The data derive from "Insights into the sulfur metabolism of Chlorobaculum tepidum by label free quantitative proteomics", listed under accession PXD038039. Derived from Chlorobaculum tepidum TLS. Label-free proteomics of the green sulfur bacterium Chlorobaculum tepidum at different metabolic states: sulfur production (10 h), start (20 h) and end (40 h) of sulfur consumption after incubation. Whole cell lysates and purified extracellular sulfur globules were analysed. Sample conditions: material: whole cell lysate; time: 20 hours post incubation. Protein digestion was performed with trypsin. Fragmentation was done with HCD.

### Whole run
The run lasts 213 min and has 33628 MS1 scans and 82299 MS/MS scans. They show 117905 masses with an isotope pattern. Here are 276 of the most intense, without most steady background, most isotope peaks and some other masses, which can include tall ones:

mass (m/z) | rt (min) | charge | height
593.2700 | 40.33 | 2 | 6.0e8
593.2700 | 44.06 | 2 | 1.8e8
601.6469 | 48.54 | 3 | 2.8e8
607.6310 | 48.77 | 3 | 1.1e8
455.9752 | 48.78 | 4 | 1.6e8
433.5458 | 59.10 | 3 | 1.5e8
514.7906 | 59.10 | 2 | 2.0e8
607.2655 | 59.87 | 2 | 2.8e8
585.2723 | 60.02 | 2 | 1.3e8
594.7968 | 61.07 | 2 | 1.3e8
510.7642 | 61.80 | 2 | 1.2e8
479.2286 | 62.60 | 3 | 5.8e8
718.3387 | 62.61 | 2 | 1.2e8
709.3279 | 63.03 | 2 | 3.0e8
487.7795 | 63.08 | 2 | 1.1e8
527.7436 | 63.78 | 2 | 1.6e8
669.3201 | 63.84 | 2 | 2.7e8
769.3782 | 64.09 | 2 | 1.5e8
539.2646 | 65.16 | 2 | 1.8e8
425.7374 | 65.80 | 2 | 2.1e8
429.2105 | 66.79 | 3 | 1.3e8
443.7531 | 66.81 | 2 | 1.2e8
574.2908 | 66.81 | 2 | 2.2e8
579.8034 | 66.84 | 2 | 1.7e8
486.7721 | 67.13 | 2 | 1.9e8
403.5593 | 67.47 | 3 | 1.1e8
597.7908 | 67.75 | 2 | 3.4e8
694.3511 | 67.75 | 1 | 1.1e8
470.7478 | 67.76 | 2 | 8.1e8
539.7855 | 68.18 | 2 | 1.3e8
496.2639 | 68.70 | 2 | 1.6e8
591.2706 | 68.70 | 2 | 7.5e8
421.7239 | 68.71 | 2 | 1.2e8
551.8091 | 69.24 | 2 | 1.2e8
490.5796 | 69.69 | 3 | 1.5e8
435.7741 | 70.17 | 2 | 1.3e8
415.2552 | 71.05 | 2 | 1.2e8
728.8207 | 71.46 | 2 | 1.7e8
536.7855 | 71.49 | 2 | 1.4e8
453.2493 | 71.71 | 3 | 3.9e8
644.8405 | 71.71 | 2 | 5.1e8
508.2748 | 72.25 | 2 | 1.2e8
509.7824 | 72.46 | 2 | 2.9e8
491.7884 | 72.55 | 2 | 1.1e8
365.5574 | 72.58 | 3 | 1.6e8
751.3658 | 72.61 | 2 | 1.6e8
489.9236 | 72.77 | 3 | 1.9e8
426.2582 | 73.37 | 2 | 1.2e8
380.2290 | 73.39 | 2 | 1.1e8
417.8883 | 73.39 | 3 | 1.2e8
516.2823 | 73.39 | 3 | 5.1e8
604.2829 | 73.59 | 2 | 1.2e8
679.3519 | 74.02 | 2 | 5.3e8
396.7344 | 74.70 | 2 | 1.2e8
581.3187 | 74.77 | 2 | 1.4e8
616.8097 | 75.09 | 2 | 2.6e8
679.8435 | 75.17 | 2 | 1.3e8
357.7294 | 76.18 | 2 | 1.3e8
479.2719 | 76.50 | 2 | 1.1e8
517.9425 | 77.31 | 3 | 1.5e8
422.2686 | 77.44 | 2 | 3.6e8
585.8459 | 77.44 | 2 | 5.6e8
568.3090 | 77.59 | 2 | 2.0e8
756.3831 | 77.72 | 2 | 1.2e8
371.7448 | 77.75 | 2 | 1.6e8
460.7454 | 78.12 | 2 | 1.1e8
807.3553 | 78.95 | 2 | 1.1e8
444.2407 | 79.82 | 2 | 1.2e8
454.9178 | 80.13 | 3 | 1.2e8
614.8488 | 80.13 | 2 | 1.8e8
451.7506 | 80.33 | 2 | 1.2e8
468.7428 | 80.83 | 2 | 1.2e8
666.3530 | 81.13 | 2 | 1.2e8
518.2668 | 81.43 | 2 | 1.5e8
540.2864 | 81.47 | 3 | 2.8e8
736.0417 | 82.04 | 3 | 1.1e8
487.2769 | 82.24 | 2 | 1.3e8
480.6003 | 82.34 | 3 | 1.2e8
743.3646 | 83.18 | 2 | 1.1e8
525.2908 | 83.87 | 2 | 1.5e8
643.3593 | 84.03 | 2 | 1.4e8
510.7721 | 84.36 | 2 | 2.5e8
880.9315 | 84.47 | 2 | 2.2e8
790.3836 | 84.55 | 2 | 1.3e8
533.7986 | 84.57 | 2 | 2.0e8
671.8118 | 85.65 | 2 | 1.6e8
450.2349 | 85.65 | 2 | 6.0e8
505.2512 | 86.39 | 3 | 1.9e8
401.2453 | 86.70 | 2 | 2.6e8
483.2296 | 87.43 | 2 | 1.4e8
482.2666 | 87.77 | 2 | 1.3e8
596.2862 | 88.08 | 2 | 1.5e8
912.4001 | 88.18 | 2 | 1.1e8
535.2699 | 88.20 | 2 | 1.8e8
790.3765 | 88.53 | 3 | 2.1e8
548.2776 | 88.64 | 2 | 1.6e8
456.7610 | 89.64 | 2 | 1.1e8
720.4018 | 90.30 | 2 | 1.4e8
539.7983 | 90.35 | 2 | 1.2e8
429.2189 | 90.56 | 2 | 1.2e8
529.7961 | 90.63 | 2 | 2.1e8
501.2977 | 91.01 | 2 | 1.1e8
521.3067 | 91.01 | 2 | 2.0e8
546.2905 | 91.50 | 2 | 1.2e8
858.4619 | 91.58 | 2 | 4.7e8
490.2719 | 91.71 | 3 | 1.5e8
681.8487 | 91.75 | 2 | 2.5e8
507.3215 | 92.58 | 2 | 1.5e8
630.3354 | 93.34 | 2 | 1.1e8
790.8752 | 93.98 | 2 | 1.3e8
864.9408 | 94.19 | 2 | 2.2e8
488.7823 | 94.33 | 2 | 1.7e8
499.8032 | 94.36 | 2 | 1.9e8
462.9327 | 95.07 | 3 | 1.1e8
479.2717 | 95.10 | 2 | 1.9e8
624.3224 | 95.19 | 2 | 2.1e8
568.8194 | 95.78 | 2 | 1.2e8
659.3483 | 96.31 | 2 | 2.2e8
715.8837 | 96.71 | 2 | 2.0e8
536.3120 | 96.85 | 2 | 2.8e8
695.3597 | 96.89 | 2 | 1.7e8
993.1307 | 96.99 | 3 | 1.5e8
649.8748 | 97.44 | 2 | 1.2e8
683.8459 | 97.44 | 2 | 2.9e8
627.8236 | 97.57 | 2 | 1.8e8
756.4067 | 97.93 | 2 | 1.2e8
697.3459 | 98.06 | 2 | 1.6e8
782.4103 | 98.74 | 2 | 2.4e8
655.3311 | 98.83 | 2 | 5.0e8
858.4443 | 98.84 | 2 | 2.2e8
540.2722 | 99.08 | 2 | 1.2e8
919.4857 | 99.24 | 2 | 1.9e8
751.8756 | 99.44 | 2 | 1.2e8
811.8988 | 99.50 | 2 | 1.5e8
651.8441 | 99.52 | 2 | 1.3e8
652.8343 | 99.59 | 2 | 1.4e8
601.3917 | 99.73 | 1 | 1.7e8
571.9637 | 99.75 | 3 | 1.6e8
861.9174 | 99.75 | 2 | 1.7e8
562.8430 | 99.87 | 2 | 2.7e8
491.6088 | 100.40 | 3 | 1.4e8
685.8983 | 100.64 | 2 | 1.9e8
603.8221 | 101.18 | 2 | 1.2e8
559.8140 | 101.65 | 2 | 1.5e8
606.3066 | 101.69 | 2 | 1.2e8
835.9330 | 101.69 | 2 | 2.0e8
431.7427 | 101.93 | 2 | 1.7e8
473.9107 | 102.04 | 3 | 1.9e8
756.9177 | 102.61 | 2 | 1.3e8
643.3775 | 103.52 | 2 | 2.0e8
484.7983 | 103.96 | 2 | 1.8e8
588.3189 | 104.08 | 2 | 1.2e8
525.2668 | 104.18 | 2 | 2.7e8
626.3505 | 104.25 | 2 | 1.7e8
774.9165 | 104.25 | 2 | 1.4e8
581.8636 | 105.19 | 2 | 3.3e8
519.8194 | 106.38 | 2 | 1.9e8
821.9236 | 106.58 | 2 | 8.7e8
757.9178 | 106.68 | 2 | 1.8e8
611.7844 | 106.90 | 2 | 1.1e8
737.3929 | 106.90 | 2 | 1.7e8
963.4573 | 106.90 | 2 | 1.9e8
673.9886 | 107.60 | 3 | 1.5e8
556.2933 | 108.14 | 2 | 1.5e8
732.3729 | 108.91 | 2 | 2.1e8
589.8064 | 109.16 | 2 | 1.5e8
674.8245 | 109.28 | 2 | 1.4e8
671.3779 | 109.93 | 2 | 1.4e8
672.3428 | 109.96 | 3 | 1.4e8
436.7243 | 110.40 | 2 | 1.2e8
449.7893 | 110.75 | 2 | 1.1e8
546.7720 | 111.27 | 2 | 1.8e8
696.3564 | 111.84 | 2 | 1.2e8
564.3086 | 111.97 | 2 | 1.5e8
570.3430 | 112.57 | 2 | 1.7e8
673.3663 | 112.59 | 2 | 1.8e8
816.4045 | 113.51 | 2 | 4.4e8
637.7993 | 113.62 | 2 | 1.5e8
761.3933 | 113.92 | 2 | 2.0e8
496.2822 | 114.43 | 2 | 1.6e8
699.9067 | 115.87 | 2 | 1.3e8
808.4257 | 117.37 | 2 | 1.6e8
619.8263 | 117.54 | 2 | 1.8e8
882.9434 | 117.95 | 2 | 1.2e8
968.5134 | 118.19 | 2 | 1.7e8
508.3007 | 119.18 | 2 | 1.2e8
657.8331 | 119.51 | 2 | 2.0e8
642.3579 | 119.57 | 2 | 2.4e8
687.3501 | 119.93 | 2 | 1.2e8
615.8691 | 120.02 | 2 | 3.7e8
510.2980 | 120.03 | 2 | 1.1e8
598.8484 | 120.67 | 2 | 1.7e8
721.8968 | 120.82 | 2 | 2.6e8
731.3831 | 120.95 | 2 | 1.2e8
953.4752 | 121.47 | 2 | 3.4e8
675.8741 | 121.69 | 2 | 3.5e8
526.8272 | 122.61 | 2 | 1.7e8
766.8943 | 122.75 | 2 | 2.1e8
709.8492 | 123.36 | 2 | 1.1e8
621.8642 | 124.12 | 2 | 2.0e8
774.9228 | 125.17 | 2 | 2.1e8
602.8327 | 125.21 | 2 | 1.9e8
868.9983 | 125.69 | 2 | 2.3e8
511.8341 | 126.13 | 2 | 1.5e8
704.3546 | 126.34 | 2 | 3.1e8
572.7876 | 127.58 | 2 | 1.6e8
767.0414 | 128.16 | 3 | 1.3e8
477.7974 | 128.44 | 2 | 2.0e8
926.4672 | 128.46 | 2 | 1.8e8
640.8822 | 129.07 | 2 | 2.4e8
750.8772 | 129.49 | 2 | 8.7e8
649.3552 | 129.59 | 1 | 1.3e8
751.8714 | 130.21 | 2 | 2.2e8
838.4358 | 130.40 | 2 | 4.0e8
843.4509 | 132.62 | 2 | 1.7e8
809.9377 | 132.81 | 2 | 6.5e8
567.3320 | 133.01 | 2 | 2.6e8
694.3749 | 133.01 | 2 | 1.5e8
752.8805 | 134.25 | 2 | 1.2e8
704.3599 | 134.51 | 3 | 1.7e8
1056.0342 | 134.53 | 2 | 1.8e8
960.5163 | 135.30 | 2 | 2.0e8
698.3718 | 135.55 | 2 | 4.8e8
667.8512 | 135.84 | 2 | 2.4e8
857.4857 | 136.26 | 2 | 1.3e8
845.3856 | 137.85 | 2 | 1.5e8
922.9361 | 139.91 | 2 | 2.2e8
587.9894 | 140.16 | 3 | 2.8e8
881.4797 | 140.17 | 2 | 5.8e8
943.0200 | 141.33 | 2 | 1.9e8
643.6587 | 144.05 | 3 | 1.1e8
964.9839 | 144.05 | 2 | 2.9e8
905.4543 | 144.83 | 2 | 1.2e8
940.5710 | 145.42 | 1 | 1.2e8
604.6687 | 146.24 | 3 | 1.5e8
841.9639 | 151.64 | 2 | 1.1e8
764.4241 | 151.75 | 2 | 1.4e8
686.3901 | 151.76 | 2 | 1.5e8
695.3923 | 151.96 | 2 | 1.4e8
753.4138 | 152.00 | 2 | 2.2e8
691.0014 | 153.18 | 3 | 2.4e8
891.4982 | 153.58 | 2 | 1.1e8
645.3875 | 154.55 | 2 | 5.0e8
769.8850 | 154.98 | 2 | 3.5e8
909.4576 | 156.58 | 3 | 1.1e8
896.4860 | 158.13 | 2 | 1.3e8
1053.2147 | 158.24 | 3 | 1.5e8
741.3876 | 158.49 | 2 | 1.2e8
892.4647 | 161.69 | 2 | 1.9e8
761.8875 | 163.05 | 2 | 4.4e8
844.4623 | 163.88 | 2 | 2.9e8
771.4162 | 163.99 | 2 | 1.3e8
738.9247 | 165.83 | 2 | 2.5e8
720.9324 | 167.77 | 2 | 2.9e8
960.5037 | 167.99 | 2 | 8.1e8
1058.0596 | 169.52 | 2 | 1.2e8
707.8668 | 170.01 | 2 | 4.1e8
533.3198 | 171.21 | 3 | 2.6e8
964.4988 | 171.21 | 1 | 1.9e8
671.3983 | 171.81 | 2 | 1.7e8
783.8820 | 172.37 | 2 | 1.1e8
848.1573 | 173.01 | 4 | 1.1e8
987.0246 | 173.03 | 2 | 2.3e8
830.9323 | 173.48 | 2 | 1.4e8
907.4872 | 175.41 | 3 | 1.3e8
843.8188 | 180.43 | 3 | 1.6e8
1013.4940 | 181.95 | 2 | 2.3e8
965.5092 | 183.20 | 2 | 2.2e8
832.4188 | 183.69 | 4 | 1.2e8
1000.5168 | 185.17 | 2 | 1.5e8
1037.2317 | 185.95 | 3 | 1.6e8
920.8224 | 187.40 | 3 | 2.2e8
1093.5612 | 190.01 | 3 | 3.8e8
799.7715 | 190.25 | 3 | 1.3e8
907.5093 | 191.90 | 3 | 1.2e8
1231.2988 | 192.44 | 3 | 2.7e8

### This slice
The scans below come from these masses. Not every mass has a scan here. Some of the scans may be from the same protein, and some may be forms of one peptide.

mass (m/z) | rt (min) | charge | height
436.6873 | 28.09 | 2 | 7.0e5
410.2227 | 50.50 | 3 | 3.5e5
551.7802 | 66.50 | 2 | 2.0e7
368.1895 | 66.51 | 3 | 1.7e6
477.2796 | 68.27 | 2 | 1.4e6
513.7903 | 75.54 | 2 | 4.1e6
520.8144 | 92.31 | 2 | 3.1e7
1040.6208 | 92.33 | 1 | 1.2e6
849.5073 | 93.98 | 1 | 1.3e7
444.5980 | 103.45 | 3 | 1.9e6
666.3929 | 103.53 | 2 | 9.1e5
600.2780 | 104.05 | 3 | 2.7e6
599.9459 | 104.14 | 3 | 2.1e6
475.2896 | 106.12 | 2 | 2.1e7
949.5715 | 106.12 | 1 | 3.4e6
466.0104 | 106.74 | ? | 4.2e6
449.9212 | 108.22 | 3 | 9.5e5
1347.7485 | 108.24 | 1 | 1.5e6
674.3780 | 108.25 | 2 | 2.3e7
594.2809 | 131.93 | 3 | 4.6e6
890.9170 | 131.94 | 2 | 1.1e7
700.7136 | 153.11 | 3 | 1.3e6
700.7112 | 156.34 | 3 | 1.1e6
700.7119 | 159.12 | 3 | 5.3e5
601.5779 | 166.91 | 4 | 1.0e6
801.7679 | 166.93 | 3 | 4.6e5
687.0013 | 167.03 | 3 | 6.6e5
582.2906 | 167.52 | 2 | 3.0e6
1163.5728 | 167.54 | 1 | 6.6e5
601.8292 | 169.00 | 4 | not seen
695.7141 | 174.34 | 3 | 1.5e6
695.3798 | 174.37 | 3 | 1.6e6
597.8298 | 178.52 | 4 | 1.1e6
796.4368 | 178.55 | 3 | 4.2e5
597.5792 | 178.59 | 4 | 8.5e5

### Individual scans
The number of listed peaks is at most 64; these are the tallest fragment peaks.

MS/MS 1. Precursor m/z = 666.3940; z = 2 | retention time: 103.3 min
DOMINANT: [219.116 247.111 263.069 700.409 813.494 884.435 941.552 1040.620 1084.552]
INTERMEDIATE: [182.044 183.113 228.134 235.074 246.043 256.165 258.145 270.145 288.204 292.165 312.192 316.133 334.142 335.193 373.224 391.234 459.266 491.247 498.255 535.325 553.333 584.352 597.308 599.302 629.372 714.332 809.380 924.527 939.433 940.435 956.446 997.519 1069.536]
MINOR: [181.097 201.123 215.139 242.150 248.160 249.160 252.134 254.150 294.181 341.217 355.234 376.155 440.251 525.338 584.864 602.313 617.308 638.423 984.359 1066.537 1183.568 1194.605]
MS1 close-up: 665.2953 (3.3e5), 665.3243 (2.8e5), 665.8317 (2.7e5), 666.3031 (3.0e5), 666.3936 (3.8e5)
Proposed peptides:
* YKVQLAGIVANR (prob. 99%)
Protein: Light-independent protochlorophyllide reductase iron-sulfur ATP-binding protein (bchL, Q9F714)
Peaks accounted for:
- 242.150: int. LAG
- 292.165: b2
- 341.217: int. VQL
- 355.234: int. LAGI
- 373.224: b3-18
- 391.234: b3
- 459.266: y4
- 584.864: y11^2
- 629.372: y6
- 700.409: y7
- 813.494: y8
- 924.527: y9-17
- 941.552: y9
- 1040.620: y10
Apparently also in the isolation window: M(ox)VSLGIDTYSTK [z=2] - b2 247.111, y2 248.160, b3 334.142, y3 335.193, y4 498.255, y5 599.302, y6 714.332, y8 884.435, y9 997.519, y10 1084.552

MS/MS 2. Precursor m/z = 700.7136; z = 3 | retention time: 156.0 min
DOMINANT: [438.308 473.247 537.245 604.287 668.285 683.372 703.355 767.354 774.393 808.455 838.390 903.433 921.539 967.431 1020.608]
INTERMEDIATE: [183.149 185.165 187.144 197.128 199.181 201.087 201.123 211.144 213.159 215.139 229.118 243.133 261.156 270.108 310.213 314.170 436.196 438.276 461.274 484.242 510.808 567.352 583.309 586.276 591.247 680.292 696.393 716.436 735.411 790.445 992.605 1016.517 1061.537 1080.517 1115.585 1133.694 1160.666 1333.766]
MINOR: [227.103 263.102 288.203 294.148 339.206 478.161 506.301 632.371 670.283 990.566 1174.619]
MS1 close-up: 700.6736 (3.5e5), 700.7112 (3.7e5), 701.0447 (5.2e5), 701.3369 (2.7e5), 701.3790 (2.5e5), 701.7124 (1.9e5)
Proposed peptides:
* KPVLPGDTLVIEAVMTNM(ox)R (prob. 99%)
Protein: Bifunctional enzyme LpxC/FabZ (lpxC/fabZ, Q8KBX0)
Peaks accounted for:
- 185.165: int. VL-28
- 187.144: int. TL-28
- 197.128: int. PV
- 201.087: int. EA
- 211.144: b4-17^2
- 213.159: int. VL
- 215.139: int. TL
- 243.133: int. IE
- 270.108: int. PGD
- 310.213: int. PVL
- 314.170: int. IEA
- 436.196: y3
- 438.308: b4
- 461.274: b9^2
- 473.247: y4-64
- 484.242: int. PGDTL
- 510.808: b10^2
- 537.245: y4
- 567.352: b11^2
- 583.309: int. PGDTLV
- 604.287: y5-64
- 668.285: y5
- 703.355: y6-64
- 767.354: y6
- 774.393: y7-64
- 790.445: b8-18
- 808.455: b8
- 838.390: y7
- 903.433: y8-64
- 921.539: b9
- 967.431: y8
- 1016.517: y9-64
- 1020.608: b10
- 1080.517: y9
- 1115.585: y10-64
- 1133.694: b11
- 1333.766: b13

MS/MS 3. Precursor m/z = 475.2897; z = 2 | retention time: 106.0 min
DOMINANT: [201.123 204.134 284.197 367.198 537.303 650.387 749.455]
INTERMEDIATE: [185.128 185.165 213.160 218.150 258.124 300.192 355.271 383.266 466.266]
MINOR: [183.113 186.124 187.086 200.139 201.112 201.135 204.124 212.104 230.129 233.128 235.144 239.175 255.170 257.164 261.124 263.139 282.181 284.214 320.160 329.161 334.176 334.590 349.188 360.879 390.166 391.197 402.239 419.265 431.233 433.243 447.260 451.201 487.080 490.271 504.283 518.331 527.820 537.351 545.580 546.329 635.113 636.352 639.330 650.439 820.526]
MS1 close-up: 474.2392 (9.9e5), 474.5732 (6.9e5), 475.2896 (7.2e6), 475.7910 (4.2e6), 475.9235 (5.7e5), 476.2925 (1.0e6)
Proposed peptides:
* SLVLAVYGK (prob. 99%)
Protein: Light-independent protochlorophyllide reductase iron-sulfur ATP-binding protein (bchL, Q9F714)
Peaks accounted for:
- 183.113: b2-18
- 185.128: int. LA
- 185.165: int. LV-28
- 186.124: y2-18
- 201.123: b2
- 204.134: y2
- 213.160: int. LV
- 235.144: int. VY-28
- 263.139: int. VY
- 282.181: b3-18
- 284.197: int. VLA
- 300.192: b3
- 320.160: int. VYG
- 334.176: int. AVY
- 349.188: y3-18
- 367.198: y3
- 383.266: int. VLAV
- 391.197: int. AVYG
- 447.260: int. LAVY
- 466.266: y4
- 537.303: y5
- 650.387: y6
- 749.455: y7

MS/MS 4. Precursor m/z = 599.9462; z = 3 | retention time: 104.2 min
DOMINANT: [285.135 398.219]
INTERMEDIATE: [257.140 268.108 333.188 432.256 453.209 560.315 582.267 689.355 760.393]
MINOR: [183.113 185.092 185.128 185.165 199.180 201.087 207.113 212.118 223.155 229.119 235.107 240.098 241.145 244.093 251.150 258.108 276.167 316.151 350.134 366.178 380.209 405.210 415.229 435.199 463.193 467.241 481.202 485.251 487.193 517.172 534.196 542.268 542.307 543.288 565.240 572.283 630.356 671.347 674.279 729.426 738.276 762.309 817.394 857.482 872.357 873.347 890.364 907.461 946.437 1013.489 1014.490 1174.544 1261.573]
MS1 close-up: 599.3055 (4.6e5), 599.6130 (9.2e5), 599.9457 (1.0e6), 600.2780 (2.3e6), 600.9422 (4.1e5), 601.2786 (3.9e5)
Proposed peptides:
* GGGTNM(ox)LDQFAEQVGTR via the M+1 peak (prob. 99%)
Protein: Light-independent protochlorophyllide reductase iron-sulfur ATP-binding protein (bchL, Q9F714)
Peaks accounted for:
- 276.167: y2
- 333.188: y3
- 415.229: y4-17
- 432.256: y4
- 517.172: b6-17
- 534.196: b6
- 542.307: y5-18
- 543.288: y5-17
- 560.315: y5
- 671.347: y6-18
- 689.355: y6
- 760.393: y7
- 762.309: b8
- 872.357: b9-18
- 873.347: b9-17
- 890.364: b9
- 907.461: y8

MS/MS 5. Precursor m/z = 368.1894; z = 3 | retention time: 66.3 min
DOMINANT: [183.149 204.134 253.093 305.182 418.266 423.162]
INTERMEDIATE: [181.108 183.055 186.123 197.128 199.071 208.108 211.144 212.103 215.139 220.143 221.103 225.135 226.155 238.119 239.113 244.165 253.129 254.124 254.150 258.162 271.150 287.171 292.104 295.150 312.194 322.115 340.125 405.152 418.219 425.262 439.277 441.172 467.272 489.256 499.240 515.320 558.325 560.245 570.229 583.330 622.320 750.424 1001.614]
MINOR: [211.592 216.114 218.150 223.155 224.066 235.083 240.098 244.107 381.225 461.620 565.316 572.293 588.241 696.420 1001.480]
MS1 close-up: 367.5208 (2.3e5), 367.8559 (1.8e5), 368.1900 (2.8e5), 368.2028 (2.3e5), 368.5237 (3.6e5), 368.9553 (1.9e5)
Proposed peptides:
* HDSTFPITGK (prob. 99%)
Protein: Light-independent protochlorophyllide reductase iron-sulfur ATP-binding protein (bchL, Q9F714)
Peaks accounted for:
- 183.149: int. PI-28
- 186.123: y2-18
- 197.128: int. IT-18
- 204.134: y2
- 211.144: int. PI
- 215.139: int. IT
- 235.083: b2-18
- 253.093: b2
- 258.162: y5^2
- 287.171: y3-18
- 305.182: y3
- 312.194: int. PIT
- 322.115: b3-18
- 340.125: b3
- 418.266: y4
- 423.162: b4-18
- 441.172: b4
- 515.320: y5
- 560.245: a5
- 570.229: b5-18
- 588.241: b5

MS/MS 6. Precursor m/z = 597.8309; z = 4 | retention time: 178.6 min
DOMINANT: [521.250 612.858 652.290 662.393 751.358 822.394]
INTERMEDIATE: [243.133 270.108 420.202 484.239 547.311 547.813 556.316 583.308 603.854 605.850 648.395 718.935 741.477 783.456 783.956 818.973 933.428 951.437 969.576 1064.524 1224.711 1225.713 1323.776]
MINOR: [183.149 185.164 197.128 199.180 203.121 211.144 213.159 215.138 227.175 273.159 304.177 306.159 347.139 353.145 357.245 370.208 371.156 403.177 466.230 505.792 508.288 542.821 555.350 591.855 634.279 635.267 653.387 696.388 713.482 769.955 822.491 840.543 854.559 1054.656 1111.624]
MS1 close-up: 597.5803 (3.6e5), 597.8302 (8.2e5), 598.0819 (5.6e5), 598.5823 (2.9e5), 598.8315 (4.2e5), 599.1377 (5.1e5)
Proposed peptides:
* FRKPVLPGDTLVIEAVMTNMR via the M+1 peak (prob. 99%)
Protein: Bifunctional enzyme LpxC/FabZ (lpxC/fabZ, Q8KBX0)
Peaks accounted for:
- 183.149: int. LP-28
- 185.164: int. VL-28
- 197.128: int. PV
- 211.144: int. LP
- 213.159: int. VL
- 215.138: int. TL
- 243.133: int. IE
- 270.108: int. PGD
- 304.177: b2
- 306.159: y2
- 347.139: int. MTN
- 371.156: int. PGDT
- 403.177: y3-17
- 420.202: y3
- 484.239: int. PGDTL
- 505.792: b9^2
- 521.250: y4
- 547.311: b10-18^2
- 547.813: b10-18^2 13C
- 556.316: b10^2
- 583.308: int. PGDTLV
- 603.854: b11-18^2
- 612.858: b11^2
- 634.279: y5-18
- 635.267: y5-17
- 652.290: y5
- 653.387: b12-18^2
- 662.393: b12^2
- 713.482: a6
- 718.935: b13^2
- 741.477: b6
- 751.358: y6
- 783.456: b14^2
- 783.956: b14^2 13C
- 818.973: b15^2
- 822.394: y7
- 933.428: y8-18
- 951.437: y8
- 1064.524: y9
- 1111.624: b10
- 1224.711: b11
- 1225.713: b11 13C
- 1323.776: b12

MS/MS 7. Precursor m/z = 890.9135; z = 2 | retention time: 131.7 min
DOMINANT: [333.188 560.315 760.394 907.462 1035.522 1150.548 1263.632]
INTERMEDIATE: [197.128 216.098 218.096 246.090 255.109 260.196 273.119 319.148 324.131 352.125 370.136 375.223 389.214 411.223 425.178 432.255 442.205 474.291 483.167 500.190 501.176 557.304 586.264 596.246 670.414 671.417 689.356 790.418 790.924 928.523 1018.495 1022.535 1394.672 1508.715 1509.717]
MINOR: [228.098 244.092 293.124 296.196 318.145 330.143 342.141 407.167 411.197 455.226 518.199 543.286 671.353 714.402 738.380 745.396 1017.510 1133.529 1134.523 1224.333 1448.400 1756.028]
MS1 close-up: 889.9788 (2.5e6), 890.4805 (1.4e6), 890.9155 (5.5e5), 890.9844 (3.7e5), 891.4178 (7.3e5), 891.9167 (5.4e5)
Proposed peptides:
* GGGTNMLDQFAEQVGTR (prob. 99%)
Protein: Light-independent protochlorophyllide reductase iron-sulfur ATP-binding protein (bchL, Q9F714)
Peaks accounted for:
- 216.098: int. TN
- 218.096: int. NM-28
- 244.092: int. DQ
- 246.090: int. NM
- 255.109: b4-18
- 273.119: b4
- 330.143: int. GGTN
- 333.188: y3
- 370.136: b5-17
- 432.255: y4
- 500.190: b6-18
- 501.176: b6-17
- 518.199: b6
- 543.286: y5-17
- 560.315: y5
- 671.353: y6-18
- 689.356: y6
- 760.394: y7
- 907.462: y8
- 1017.510: y9-18
- 1018.495: y9-17
- 1035.522: y9
- 1133.529: y10-17
- 1134.523: y10-17 13C
- 1150.548: y10
- 1263.632: y11
- 1394.672: y12
- 1508.715: y13
- 1509.717: y13 13C

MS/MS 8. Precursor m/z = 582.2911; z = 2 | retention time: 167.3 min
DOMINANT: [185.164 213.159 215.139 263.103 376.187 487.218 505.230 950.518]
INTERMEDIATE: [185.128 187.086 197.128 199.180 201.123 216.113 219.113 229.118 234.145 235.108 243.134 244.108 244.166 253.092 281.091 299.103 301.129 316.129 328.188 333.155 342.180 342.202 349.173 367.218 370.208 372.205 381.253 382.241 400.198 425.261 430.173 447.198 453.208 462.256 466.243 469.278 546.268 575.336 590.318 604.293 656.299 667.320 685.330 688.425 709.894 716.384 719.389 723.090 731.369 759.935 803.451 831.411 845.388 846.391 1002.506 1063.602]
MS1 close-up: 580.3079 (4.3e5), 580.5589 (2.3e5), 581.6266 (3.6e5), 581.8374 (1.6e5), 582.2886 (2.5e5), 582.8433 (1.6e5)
Proposed peptides:
* EIFDIVGGWQ (prob. 99%)
Protein: Light-independent protochlorophyllide reductase iron-sulfur ATP-binding protein (bchL, Q9F714)
Peaks accounted for:
- 215.139: a2
- 243.134: b2
- 301.129: int. GGW
- 316.129: y2-17
- 328.188: int. DIV
- 333.155: y2
- 376.187: int. IFD
- 400.198: int. VGGW
- 430.173: y4-17
- 447.198: y4
- 487.218: b4-18
- 505.230: b4
- 546.268: y5

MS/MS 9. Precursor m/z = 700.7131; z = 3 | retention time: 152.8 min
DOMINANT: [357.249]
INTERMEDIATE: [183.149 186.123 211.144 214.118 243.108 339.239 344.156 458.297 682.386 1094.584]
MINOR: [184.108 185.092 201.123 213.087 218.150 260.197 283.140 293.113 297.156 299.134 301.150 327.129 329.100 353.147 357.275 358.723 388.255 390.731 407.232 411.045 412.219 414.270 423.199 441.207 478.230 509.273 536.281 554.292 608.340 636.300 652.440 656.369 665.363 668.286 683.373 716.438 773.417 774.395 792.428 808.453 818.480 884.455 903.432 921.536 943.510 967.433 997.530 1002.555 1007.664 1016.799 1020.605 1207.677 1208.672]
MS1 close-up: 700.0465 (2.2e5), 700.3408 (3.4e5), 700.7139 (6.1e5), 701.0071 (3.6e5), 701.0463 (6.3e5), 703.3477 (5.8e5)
The same precursor as scan 2, but 3 min earlier. A modification may sit on another residue here, which would move the fragments between the two sites. Shared peaks include scan 2's b8, b9, b10, y5 and y8.
Proposed peptides:
* KPVLPGDTLVIEAVM(ox)TNMR (prob. 55%)
* KPVLPGDTLVIEAVMTNM(ox)R (prob. 35%)
Protein: Bifunctional enzyme LpxC/FabZ (lpxC/fabZ, Q8KBX0)
Peaks accounted for (best match):
- 211.144: b4-17^2
- 668.286: y5
- 774.395: y7-64
- 808.453: b8
- 903.432: y8-64
- 921.536: b9
- 967.433: y8
- 1020.605: b10

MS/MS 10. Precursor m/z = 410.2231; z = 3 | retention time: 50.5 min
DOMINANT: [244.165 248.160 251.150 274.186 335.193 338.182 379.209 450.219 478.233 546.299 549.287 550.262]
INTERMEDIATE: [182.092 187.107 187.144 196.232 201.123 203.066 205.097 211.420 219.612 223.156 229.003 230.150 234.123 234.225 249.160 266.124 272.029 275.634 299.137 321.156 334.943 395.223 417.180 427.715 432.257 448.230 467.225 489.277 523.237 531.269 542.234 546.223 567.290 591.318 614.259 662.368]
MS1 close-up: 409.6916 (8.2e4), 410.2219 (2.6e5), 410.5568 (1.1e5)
Proposed peptides:
* LHQSTLVDSTK (prob. 99%)
Protein: Large ribosomal subunit protein bL35 (rpmI, Q8KAM8)
Peaks accounted for:
- 203.066: int. DS
- 223.156: a2
- 230.150: y2-18
- 248.160: y2
- 251.150: b2
- 266.124: int. HQ
- 275.634: b5-17^2
- 335.193: y3
- 379.209: b3
- 448.230: b4-18
- 450.219: y4
- 549.287: y5
- 550.262: b5-17
- 567.290: b5
- 662.368: y6

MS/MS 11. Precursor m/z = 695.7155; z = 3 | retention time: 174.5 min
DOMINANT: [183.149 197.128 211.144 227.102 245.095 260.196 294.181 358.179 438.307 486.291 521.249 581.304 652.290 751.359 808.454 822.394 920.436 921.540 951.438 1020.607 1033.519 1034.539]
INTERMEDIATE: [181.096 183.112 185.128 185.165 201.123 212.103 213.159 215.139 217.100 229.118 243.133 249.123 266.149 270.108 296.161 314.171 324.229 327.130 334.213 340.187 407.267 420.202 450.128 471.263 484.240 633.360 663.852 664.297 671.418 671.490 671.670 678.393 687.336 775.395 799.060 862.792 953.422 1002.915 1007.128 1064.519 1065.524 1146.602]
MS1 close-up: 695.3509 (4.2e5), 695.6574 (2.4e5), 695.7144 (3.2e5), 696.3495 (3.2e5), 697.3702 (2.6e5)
Proposed peptides:
* KPVLPGDTLVIEAVMTNMR via the M+1 peak (prob. 99%)
Protein: Bifunctional enzyme LpxC/FabZ (lpxC/fabZ, Q8KBX0)
Peaks accounted for:
- 211.144: b4-17^2
- 270.108: int. PGD
- 296.161: int. IEA-18
- 314.171: int. IEA
- 407.267: int. PVLP
- 420.202: y3
- 438.307: b4
- 484.240: int. PGDTL
- 521.249: y4
- 652.290: y5
- 751.359: y6
- 775.395: y14^2
- 808.454: b8
- 822.394: y7
- 921.540: b9
- 951.438: y8
- 1020.607: b10
- 1064.519: y9
- 1065.524: y9 13C

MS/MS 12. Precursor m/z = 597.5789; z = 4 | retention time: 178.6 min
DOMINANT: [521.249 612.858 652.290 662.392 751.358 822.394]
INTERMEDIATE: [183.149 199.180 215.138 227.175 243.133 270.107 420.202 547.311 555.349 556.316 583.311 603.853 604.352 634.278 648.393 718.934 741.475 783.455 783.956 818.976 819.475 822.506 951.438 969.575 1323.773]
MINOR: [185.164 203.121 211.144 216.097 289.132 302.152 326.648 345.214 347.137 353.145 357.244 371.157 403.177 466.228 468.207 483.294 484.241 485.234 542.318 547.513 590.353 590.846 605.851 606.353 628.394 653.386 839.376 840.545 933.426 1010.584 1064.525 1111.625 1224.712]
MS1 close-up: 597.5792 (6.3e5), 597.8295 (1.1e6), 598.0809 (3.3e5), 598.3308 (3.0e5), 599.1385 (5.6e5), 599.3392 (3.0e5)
Proposed peptides:
* FRKPVLPGDTLVIEAVMTNMR (prob. 99%)
Protein: Bifunctional enzyme LpxC/FabZ (lpxC/fabZ, Q8KBX0)
Peaks accounted for:
- 183.149: int. LP-28
- 211.144: int. LP
- 215.138: int. TL
- 216.097: int. TN
- 243.133: int. IE
- 270.107: int. PGD
- 289.132: y2-17
- 302.152: int. AVM
- 326.648: y5^2
- 347.137: int. MTN
- 371.157: int. PGDT
- 403.177: y3-17
- 420.202: y3
- 484.241: int. PGDTL
- 521.249: y4
- 547.311: b10-18^2
- 556.316: b10^2
- 583.311: int. PGDTLV
- 603.853: b11-18^2
- 604.352: b11-18^2 13C
- 612.858: b11^2
- 628.394: b5
- 634.278: y5-18
- 652.290: y5
- 653.386: b12-18^2
- 662.392: b12^2
- 718.934: b13^2
- 741.475: b6
- 751.358: y6
- 783.455: b14^2
- 783.956: b14^2 13C
- 818.976: b15^2
- 819.475: b15^2 13C
- 822.394: y7
- 933.426: y8-18
- 951.438: y8
- 1010.584: b9
- 1064.525: y9
- 1111.625: b10
- 1224.712: b11
- 1323.773: b12

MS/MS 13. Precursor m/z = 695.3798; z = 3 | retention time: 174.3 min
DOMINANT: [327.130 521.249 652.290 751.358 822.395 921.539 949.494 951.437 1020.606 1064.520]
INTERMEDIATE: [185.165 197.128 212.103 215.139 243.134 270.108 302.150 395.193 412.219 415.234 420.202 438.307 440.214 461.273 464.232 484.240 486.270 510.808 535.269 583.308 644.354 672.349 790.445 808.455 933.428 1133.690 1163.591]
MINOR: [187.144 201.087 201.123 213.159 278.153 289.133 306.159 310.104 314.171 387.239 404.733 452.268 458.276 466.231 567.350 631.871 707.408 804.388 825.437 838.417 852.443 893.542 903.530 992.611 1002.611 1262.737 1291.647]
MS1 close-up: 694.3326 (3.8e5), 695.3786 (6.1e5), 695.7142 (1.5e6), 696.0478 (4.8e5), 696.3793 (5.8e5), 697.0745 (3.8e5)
Relative to scan 2, the neutral mass is about 16.00 Da lighter. Recurring here: that scan's b4, b8, b9, b9^2, b10, b10^2, b11 and b11^2. Shifted by that mass: that scan's y3 to 420.202, y4 to 521.249, y5 to 652.290, y6 to 751.358, y7 to 822.395.
Proposed peptides:
* KPVLPGDTLVIEAVMTNMR (prob. 99%)
Protein: Bifunctional enzyme LpxC/FabZ (lpxC/fabZ, Q8KBX0)
Peaks accounted for:
- 185.165: int. VL-28
- 187.144: int. TL-28
- 197.128: int. PV
- 201.087: int. EA
- 213.159: int. VL
- 215.139: int. TL
- 243.134: int. IE
- 270.108: int. PGD
- 289.133: y2-17
- 306.159: y2
- 314.171: int. IEA
- 404.733: b8^2
- 420.202: y3
- 438.307: b4
- 452.268: b9-18^2
- 461.273: b9^2
- 484.240: int. PGDTL
- 510.808: b10^2
- 521.249: y4
- 567.350: b11^2
- 583.308: int. PGDTLV
- 631.871: b12^2
- 652.290: y5
- 707.408: b7
- 751.358: y6
- 790.445: b8-18
- 804.388: y7-18
- 808.455: b8
- 822.395: y7
- 893.542: a9
- 903.530: b9-18
- 921.539: b9
- 933.428: y8-18
- 951.437: y8
- 992.611: a10
- 1020.606: b10
- 1064.520: y9
- 1133.690: b11
- 1163.591: y10
- 1262.737: b12

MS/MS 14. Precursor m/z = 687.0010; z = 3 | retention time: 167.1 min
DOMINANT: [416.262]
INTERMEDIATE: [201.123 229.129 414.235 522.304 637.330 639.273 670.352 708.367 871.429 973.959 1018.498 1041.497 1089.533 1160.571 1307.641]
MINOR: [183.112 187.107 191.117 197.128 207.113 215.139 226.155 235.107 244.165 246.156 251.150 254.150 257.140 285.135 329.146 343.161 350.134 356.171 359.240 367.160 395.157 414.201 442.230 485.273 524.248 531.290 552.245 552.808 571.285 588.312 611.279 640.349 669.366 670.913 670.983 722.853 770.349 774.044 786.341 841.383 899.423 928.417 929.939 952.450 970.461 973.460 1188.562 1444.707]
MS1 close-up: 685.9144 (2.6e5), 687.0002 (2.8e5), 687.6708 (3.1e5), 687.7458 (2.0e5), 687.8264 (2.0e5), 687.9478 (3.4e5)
Proposed peptides:
* LSADDLHFAAFYADYLAR (prob. 99%)
Protein: DUF4296 domain-containing protein (CT1210, Q8KD45)
Peaks accounted for:
- 183.112: b2-18
- 201.123: b2
- 207.113: int. YA-28
- 229.129: y2-17
- 235.107: int. YA
- 244.165: a3
- 246.156: y2
- 251.150: int. LH
- 254.150: b3-18
- 257.140: int. HF-28
- 285.135: int. HF
- 350.134: int. YAD
- 356.171: int. HFA
- 359.240: y3
- 522.304: y4
- 637.330: y5
- 708.367: y6
- 722.853: y12^2
- 871.429: y7
- 899.423: b8
- 929.939: y16^2
- 952.450: b9-18
- 970.461: b9
- 973.460: y17^2
- 1018.498: y8
- 1041.497: b10
- 1089.533: y9
- 1160.571: y10
- 1188.562: b11
- 1307.641: y11
- 1444.707: y12

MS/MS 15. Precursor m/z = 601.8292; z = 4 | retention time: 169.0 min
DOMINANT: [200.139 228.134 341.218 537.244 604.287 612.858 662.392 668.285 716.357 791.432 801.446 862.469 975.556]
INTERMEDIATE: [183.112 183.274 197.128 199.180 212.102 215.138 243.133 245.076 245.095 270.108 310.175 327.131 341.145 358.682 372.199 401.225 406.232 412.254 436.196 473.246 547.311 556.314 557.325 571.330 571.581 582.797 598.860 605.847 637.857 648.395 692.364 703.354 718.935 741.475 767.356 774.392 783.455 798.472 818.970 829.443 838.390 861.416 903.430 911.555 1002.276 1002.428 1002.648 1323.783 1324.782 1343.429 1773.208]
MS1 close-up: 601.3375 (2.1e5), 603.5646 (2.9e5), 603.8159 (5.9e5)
Proposed peptides:
* FRKPVLPGDTLVIEAVMTNM(ox)R via the M+1 peak (prob. 99%)
Protein: Bifunctional enzyme LpxC/FabZ (lpxC/fabZ, Q8KBX0)
Peaks accounted for:
- 270.108: int. PGD
- 372.199: y3-64
- 436.196: y3
- 473.246: y4-64
- 537.244: y4
- 547.311: b10-18^2
- 556.314: b10^2
- 604.287: y5-64
- 612.858: b11^2
- 662.392: b12^2
- 668.285: y5
- 703.354: y6-64
- 718.935: b13^2
- 741.475: b6
- 767.356: y6
- 774.392: y7-64
- 783.455: b14^2
- 818.970: b15^2
- 838.390: y7
- 903.430: y8-64
- 975.556: b18-18^2
- 1323.783: b12
- 1324.782: b12 13C

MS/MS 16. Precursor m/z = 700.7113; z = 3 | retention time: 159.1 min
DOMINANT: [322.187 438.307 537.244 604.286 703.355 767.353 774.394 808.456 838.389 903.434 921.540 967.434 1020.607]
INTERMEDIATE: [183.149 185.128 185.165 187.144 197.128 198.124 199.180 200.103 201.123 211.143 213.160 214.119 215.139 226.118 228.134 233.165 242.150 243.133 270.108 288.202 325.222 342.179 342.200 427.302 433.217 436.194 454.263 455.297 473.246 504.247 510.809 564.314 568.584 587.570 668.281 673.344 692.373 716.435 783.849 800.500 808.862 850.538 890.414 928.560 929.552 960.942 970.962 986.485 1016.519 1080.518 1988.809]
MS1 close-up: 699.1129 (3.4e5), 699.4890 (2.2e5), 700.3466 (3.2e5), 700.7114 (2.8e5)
The same precursor as scan 2, but 3 min later. Shared peaks include scan 2's b10^2, y3, y4, y5, y6, y7, y8 and y9.
Proposed peptides:
* KPVLPGDTLVIEAVMTNM(ox)R (prob. 99%)
Protein: Bifunctional enzyme LpxC/FabZ (lpxC/fabZ, Q8KBX0)
Peaks accounted for:
- 211.143: b4-17^2
- 270.108: int. PGD
- 325.222: b3
- 342.200: int. VIE
- 436.194: y3
- 438.307: b4
- 473.246: y4-64
- 510.809: b10^2
- 537.244: y4
- 604.286: y5-64
- 668.281: y5
- 703.355: y6-64
- 767.353: y6
- 774.394: y7-64
- 808.456: b8
- 838.389: y7
- 903.434: y8-64
- 921.540: b9
- 967.434: y8
- 1016.519: y9-64
- 1020.607: b10
- 1080.518: y9

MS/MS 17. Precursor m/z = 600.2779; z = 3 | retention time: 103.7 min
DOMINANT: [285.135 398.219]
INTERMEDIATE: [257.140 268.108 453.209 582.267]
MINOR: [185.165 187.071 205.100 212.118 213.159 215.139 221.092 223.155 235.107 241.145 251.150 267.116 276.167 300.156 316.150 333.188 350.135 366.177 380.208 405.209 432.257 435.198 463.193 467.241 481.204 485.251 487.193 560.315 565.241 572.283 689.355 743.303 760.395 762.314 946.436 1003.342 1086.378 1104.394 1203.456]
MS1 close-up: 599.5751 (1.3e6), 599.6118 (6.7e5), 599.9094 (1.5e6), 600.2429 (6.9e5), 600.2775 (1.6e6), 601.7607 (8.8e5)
Proposed peptides:
* GGGTNM(ox)LDQFAEQVGTR via the M+2 peak (prob. 70%)
* GGGTNM(ox)LDQ(deam)FAEQVGTR via the M+1 peak (prob. 10%)
* GGGTN(deam)M(ox)LDQFAEQVGTR via the M+1 peak (prob. 10%)
Protein: Light-independent protochlorophyllide reductase iron-sulfur ATP-binding protein (bchL, Q9F714)
Peaks accounted for (best match):
- 276.167: y2
- 333.188: y3
- 432.257: y4
- 560.315: y5
- 689.355: y6
- 760.395: y7
- 762.314: b8

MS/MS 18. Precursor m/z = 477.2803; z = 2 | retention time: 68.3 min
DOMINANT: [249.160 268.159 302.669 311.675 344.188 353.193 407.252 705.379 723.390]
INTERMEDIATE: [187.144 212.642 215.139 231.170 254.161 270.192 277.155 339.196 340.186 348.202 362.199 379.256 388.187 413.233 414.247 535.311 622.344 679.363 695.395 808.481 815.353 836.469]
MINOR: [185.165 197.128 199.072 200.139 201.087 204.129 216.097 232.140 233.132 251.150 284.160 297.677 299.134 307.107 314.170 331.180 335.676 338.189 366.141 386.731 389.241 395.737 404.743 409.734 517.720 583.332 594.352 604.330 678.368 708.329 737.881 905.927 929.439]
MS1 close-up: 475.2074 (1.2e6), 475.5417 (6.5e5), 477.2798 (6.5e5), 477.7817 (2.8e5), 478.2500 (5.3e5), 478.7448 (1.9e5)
Proposed peptides:
* RLHQSTLV (prob. 98%)
Protein: Large ribosomal subunit protein bL35 (rpmI, Q8KAM8)
Peaks accounted for:
- 187.144: int. TL-28
- 197.128: int. TL-18
- 215.139: int. TL
- 216.097: int. QS
- 231.170: y2
- 251.150: int. LH
- 268.159: b4^2
- 270.192: b2
- 302.669: b5-18^2
- 311.675: b5^2
- 353.193: b6-18^2
- 362.199: b6^2
- 379.256: a3
- 389.241: b3-18
- 407.252: b3
- 409.734: b7-18^2
- 535.311: b4
- 594.352: a5
- 604.330: b5-18
- 622.344: b5
- 695.395: a6
- 705.379: b6-18
- 723.390: b6
- 808.481: a7
- 836.469: b7

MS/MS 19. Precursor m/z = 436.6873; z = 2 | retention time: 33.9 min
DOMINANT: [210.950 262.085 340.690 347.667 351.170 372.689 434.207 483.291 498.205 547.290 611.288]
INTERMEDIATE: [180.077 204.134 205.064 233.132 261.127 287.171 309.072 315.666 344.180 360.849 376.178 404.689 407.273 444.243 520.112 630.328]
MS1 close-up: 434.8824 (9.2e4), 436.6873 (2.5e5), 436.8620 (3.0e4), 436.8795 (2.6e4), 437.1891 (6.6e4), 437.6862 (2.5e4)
Proposed peptides: unidentified

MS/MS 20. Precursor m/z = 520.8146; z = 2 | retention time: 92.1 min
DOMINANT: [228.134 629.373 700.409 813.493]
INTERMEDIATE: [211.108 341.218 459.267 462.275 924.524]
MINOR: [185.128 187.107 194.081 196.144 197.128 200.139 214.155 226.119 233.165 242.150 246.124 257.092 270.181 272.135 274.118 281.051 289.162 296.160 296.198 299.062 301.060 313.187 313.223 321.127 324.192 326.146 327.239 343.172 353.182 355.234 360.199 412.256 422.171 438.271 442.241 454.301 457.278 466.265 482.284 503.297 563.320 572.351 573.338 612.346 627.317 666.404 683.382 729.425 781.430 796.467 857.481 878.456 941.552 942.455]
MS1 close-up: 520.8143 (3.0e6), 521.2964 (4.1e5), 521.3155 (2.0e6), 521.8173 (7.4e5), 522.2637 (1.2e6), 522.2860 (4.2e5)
Against scan 1, this peptide measures about 291.16 Da lighter. The peaks in common include that scan's y4, y6, y7, y8 and y9.
Proposed peptides:
* VQLAGIVANR (prob. 99%)
Protein: Light-independent protochlorophyllide reductase iron-sulfur ATP-binding protein (bchL, Q9F714)
Peaks accounted for:
- 185.128: int. LA
- 200.139: a2
- 211.108: b2-17
- 214.155: int. QL-28
- 228.134: b2
- 242.150: int. QL
- 270.181: int. GIV
- 272.135: y2-17
- 289.162: y2
- 313.187: int. QLA
- 313.223: a3
- 324.192: b3-17
- 341.218: b3
- 343.172: y3-17
- 355.234: int. LAGI
- 360.199: y3
- 412.256: b4
- 442.241: y4-17
- 459.267: y4
- 572.351: y5
- 612.346: y6-17
- 629.373: y6
- 683.382: y7-17
- 700.409: y7
- 796.467: y8-17
- 813.493: y8
- 924.524: y9-17
- 941.552: y9

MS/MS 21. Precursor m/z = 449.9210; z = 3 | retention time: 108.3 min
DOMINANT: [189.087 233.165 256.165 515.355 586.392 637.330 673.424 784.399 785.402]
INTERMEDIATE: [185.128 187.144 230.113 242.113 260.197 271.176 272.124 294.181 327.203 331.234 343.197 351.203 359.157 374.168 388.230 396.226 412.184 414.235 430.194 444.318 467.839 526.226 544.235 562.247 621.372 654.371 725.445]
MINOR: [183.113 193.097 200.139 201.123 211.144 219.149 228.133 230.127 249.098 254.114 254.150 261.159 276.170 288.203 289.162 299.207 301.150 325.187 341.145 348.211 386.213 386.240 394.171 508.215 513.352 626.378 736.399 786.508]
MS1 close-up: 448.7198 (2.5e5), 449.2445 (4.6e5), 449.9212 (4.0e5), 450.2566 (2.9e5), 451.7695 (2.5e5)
Proposed peptides:
* STTSANISAALALK (prob. 99%)
Protein: Light-independent protochlorophyllide reductase iron-sulfur ATP-binding protein (bchL, Q9F714)
Peaks accounted for:
- 189.087: b2
- 230.113: int. SAA
- 256.165: int. AAL
- 260.197: y2
- 272.124: b3-18
- 327.203: int. AALA
- 331.234: y3
- 343.197: int. ISAA
- 359.157: b4-18
- 374.168: int. TSAN
- 430.194: b5-18
- 444.318: y4
- 515.355: y5
- 544.235: b6-18
- 562.247: b6
- 586.392: y6
- 673.424: y7
- 786.508: y8

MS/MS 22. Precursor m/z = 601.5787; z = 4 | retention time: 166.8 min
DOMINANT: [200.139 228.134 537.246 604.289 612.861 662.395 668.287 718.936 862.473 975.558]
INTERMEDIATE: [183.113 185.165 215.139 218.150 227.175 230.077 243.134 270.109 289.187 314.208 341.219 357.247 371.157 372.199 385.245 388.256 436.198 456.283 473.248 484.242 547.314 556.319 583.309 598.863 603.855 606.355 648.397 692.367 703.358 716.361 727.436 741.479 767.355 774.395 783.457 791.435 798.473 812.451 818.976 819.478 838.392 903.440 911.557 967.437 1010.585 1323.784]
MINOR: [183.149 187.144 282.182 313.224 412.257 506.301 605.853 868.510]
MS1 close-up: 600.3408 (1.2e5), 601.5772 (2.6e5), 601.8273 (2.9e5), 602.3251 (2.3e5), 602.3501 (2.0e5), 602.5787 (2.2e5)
Compared with scan 12, this peptide measures about 16.00 Da heavier. The peaks in common include that scan's b9, b10^2, b11^2, b12, b12^2, b13^2, b14^2 and b15^2. Shifted by that mass: scan 12's y3 to 436.198, y4 to 537.246, y5 to 668.287, y6 to 767.355, y7 to 838.392.
Proposed peptides:
* FRKPVLPGDTLVIEAVMTNM(ox)R (prob. 99%)
Protein: Bifunctional enzyme LpxC/FabZ (lpxC/fabZ, Q8KBX0)
Peaks accounted for:
- 187.144: int. TL-28
- 215.139: int. TL
- 243.134: int. IE
- 270.109: int. PGD
- 314.208: int. TLV
- 371.157: int. PGDT
- 372.199: y3-64
- 436.198: y3
- 473.248: y4-64
- 484.242: int. PGDTL
- 537.246: y4
- 547.314: b10-18^2
- 556.319: b10^2
- 583.309: int. PGDTLV
- 603.855: b11-18^2
- 604.289: y5-64
- 612.861: b11^2
- 662.395: b12^2
- 668.287: y5
- 703.358: y6-64
- 718.936: b13^2
- 741.479: b6
- 767.355: y6
- 774.395: y7-64
- 783.457: b14^2
- 818.976: b15^2
- 819.478: b15^2 13C
- 838.392: y7
- 868.510: b16^2
- 903.440: y8-64
- 967.437: y8
- 975.558: b18-18^2
- 1010.585: b9
- 1323.784: b12
Apparently also in the isolation window: NLLAVADM(ox)LVK [z=2] - b2 228.134, b3 341.219, b4 412.257, y4 506.301, y6 692.367, y7 791.435, y8 862.473

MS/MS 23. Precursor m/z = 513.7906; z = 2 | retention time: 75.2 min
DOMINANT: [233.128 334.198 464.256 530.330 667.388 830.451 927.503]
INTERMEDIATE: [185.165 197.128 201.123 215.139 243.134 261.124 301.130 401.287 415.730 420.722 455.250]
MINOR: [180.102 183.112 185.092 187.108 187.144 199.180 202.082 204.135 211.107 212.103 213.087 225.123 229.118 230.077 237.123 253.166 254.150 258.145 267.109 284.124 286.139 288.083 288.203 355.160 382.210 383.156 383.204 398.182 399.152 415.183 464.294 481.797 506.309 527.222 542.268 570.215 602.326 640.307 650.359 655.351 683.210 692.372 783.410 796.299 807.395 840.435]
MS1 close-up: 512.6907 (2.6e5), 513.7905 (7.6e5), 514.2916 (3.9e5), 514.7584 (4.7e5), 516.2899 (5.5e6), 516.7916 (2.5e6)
Proposed peptides:
* VPYHELIR (prob. 99%)
Protein: Light-independent protochlorophyllide reductase iron-sulfur ATP-binding protein (bchL, Q9F714)
Peaks accounted for:
- 197.128: b2
- 215.139: int. EL-28
- 225.123: int. EL-18
- 233.128: int. PY-28
- 243.134: int. EL
- 261.124: int. PY
- 267.109: int. HE
- 288.203: y2
- 301.130: int. YH
- 334.198: y5^2
- 398.182: int. PYH
- 401.287: y3
- 415.730: y6^2
- 455.250: y7-18^2
- 464.256: y7^2
- 527.222: int. PYHE
- 530.330: y4
- 640.307: int. PYHEL
- 650.359: y5-17
- 667.388: y5
- 830.451: y6
- 927.503: y7

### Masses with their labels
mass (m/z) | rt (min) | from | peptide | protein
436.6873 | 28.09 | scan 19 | unknown | -
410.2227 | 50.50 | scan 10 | LHQSTLVDSTK | rpmI
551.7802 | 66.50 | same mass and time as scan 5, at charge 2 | HDSTFPITGK | bchL
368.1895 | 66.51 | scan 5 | HDSTFPITGK | bchL
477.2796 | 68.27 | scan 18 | RLHQSTLV | rpmI
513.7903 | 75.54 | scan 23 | VPYHELIR | bchL
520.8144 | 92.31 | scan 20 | VQLAGIVANR | bchL
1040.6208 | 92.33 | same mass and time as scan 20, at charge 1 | VQLAGIVANR | bchL
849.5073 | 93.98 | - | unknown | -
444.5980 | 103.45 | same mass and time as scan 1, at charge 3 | YKVQLAGIVANR | bchL
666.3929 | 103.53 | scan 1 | YKVQLAGIVANR | bchL
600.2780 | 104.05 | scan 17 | GGGTNM(ox)LDQFAEQVGTR via the M+2 peak (uncertain) | bchL
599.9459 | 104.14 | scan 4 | GGGTNM(ox)LDQFAEQVGTR via the M+1 peak | bchL
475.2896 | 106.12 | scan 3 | SLVLAVYGK | bchL
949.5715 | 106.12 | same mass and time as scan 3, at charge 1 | SLVLAVYGK | bchL
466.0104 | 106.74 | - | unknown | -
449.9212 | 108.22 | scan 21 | STTSANISAALALK | bchL
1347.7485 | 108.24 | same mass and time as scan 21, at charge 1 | STTSANISAALALK | bchL
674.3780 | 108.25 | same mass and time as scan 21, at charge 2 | STTSANISAALALK | bchL
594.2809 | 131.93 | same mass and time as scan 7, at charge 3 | GGGTNMLDQFAEQVGTR | bchL
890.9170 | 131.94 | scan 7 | GGGTNMLDQFAEQVGTR | bchL
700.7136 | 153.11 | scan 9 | KPVLPGDTLVIEAVM(ox)TNMR (site uncertain) | lpxC/fabZ
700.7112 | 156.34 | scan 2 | KPVLPGDTLVIEAVMTNM(ox)R | lpxC/fabZ
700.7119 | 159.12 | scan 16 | KPVLPGDTLVIEAVMTNM(ox)R | lpxC/fabZ
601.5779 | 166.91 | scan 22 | FRKPVLPGDTLVIEAVMTNM(ox)R | lpxC/fabZ
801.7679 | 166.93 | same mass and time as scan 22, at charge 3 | FRKPVLPGDTLVIEAVMTNM(ox)R | lpxC/fabZ
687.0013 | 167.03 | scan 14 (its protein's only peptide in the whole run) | LSADDLHFAAFYADYLAR | DUF4296 domain-containing protein (Q8KD45) (rests on one peptide)
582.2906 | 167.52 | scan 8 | EIFDIVGGWQ | bchL
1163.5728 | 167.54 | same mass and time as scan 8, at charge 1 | EIFDIVGGWQ | bchL
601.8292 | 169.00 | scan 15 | FRKPVLPGDTLVIEAVMTNM(ox)R via the M+1 peak | lpxC/fabZ
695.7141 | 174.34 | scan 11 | KPVLPGDTLVIEAVMTNMR via the M+1 peak | lpxC/fabZ
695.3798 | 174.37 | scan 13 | KPVLPGDTLVIEAVMTNMR | lpxC/fabZ
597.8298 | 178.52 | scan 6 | FRKPVLPGDTLVIEAVMTNMR via the M+1 peak | lpxC/fabZ
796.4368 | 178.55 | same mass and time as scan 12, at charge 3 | FRKPVLPGDTLVIEAVMTNMR | lpxC/fabZ
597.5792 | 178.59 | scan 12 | FRKPVLPGDTLVIEAVMTNMR | lpxC/fabZ

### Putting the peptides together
- Scans 1, 3, 4, 5, 7, 8, 17, 20, 21 and 23: 8 peptides of Light-independent protochlorophyllide reductase iron-sulfur ATP-binding protein (bchL, Q9F714). These scans cover residues 2-10, 16-29, 42-51, 172-183, 189-205, 210-217 and 267-276 of its 276 residues.
- Scans 2, 6, 9, 11, 12, 13, 15, 16 and 22: 2 peptides of Bifunctional enzyme LpxC/FabZ (lpxC/fabZ, Q8KBX0). These scans cover residues 416-436 of its 467 residues.
- Scans 10 and 18: 2 peptides of Large ribosomal subunit protein bL35 (rpmI, Q8KAM8). These scans cover residues 43-54 of its 64 residues.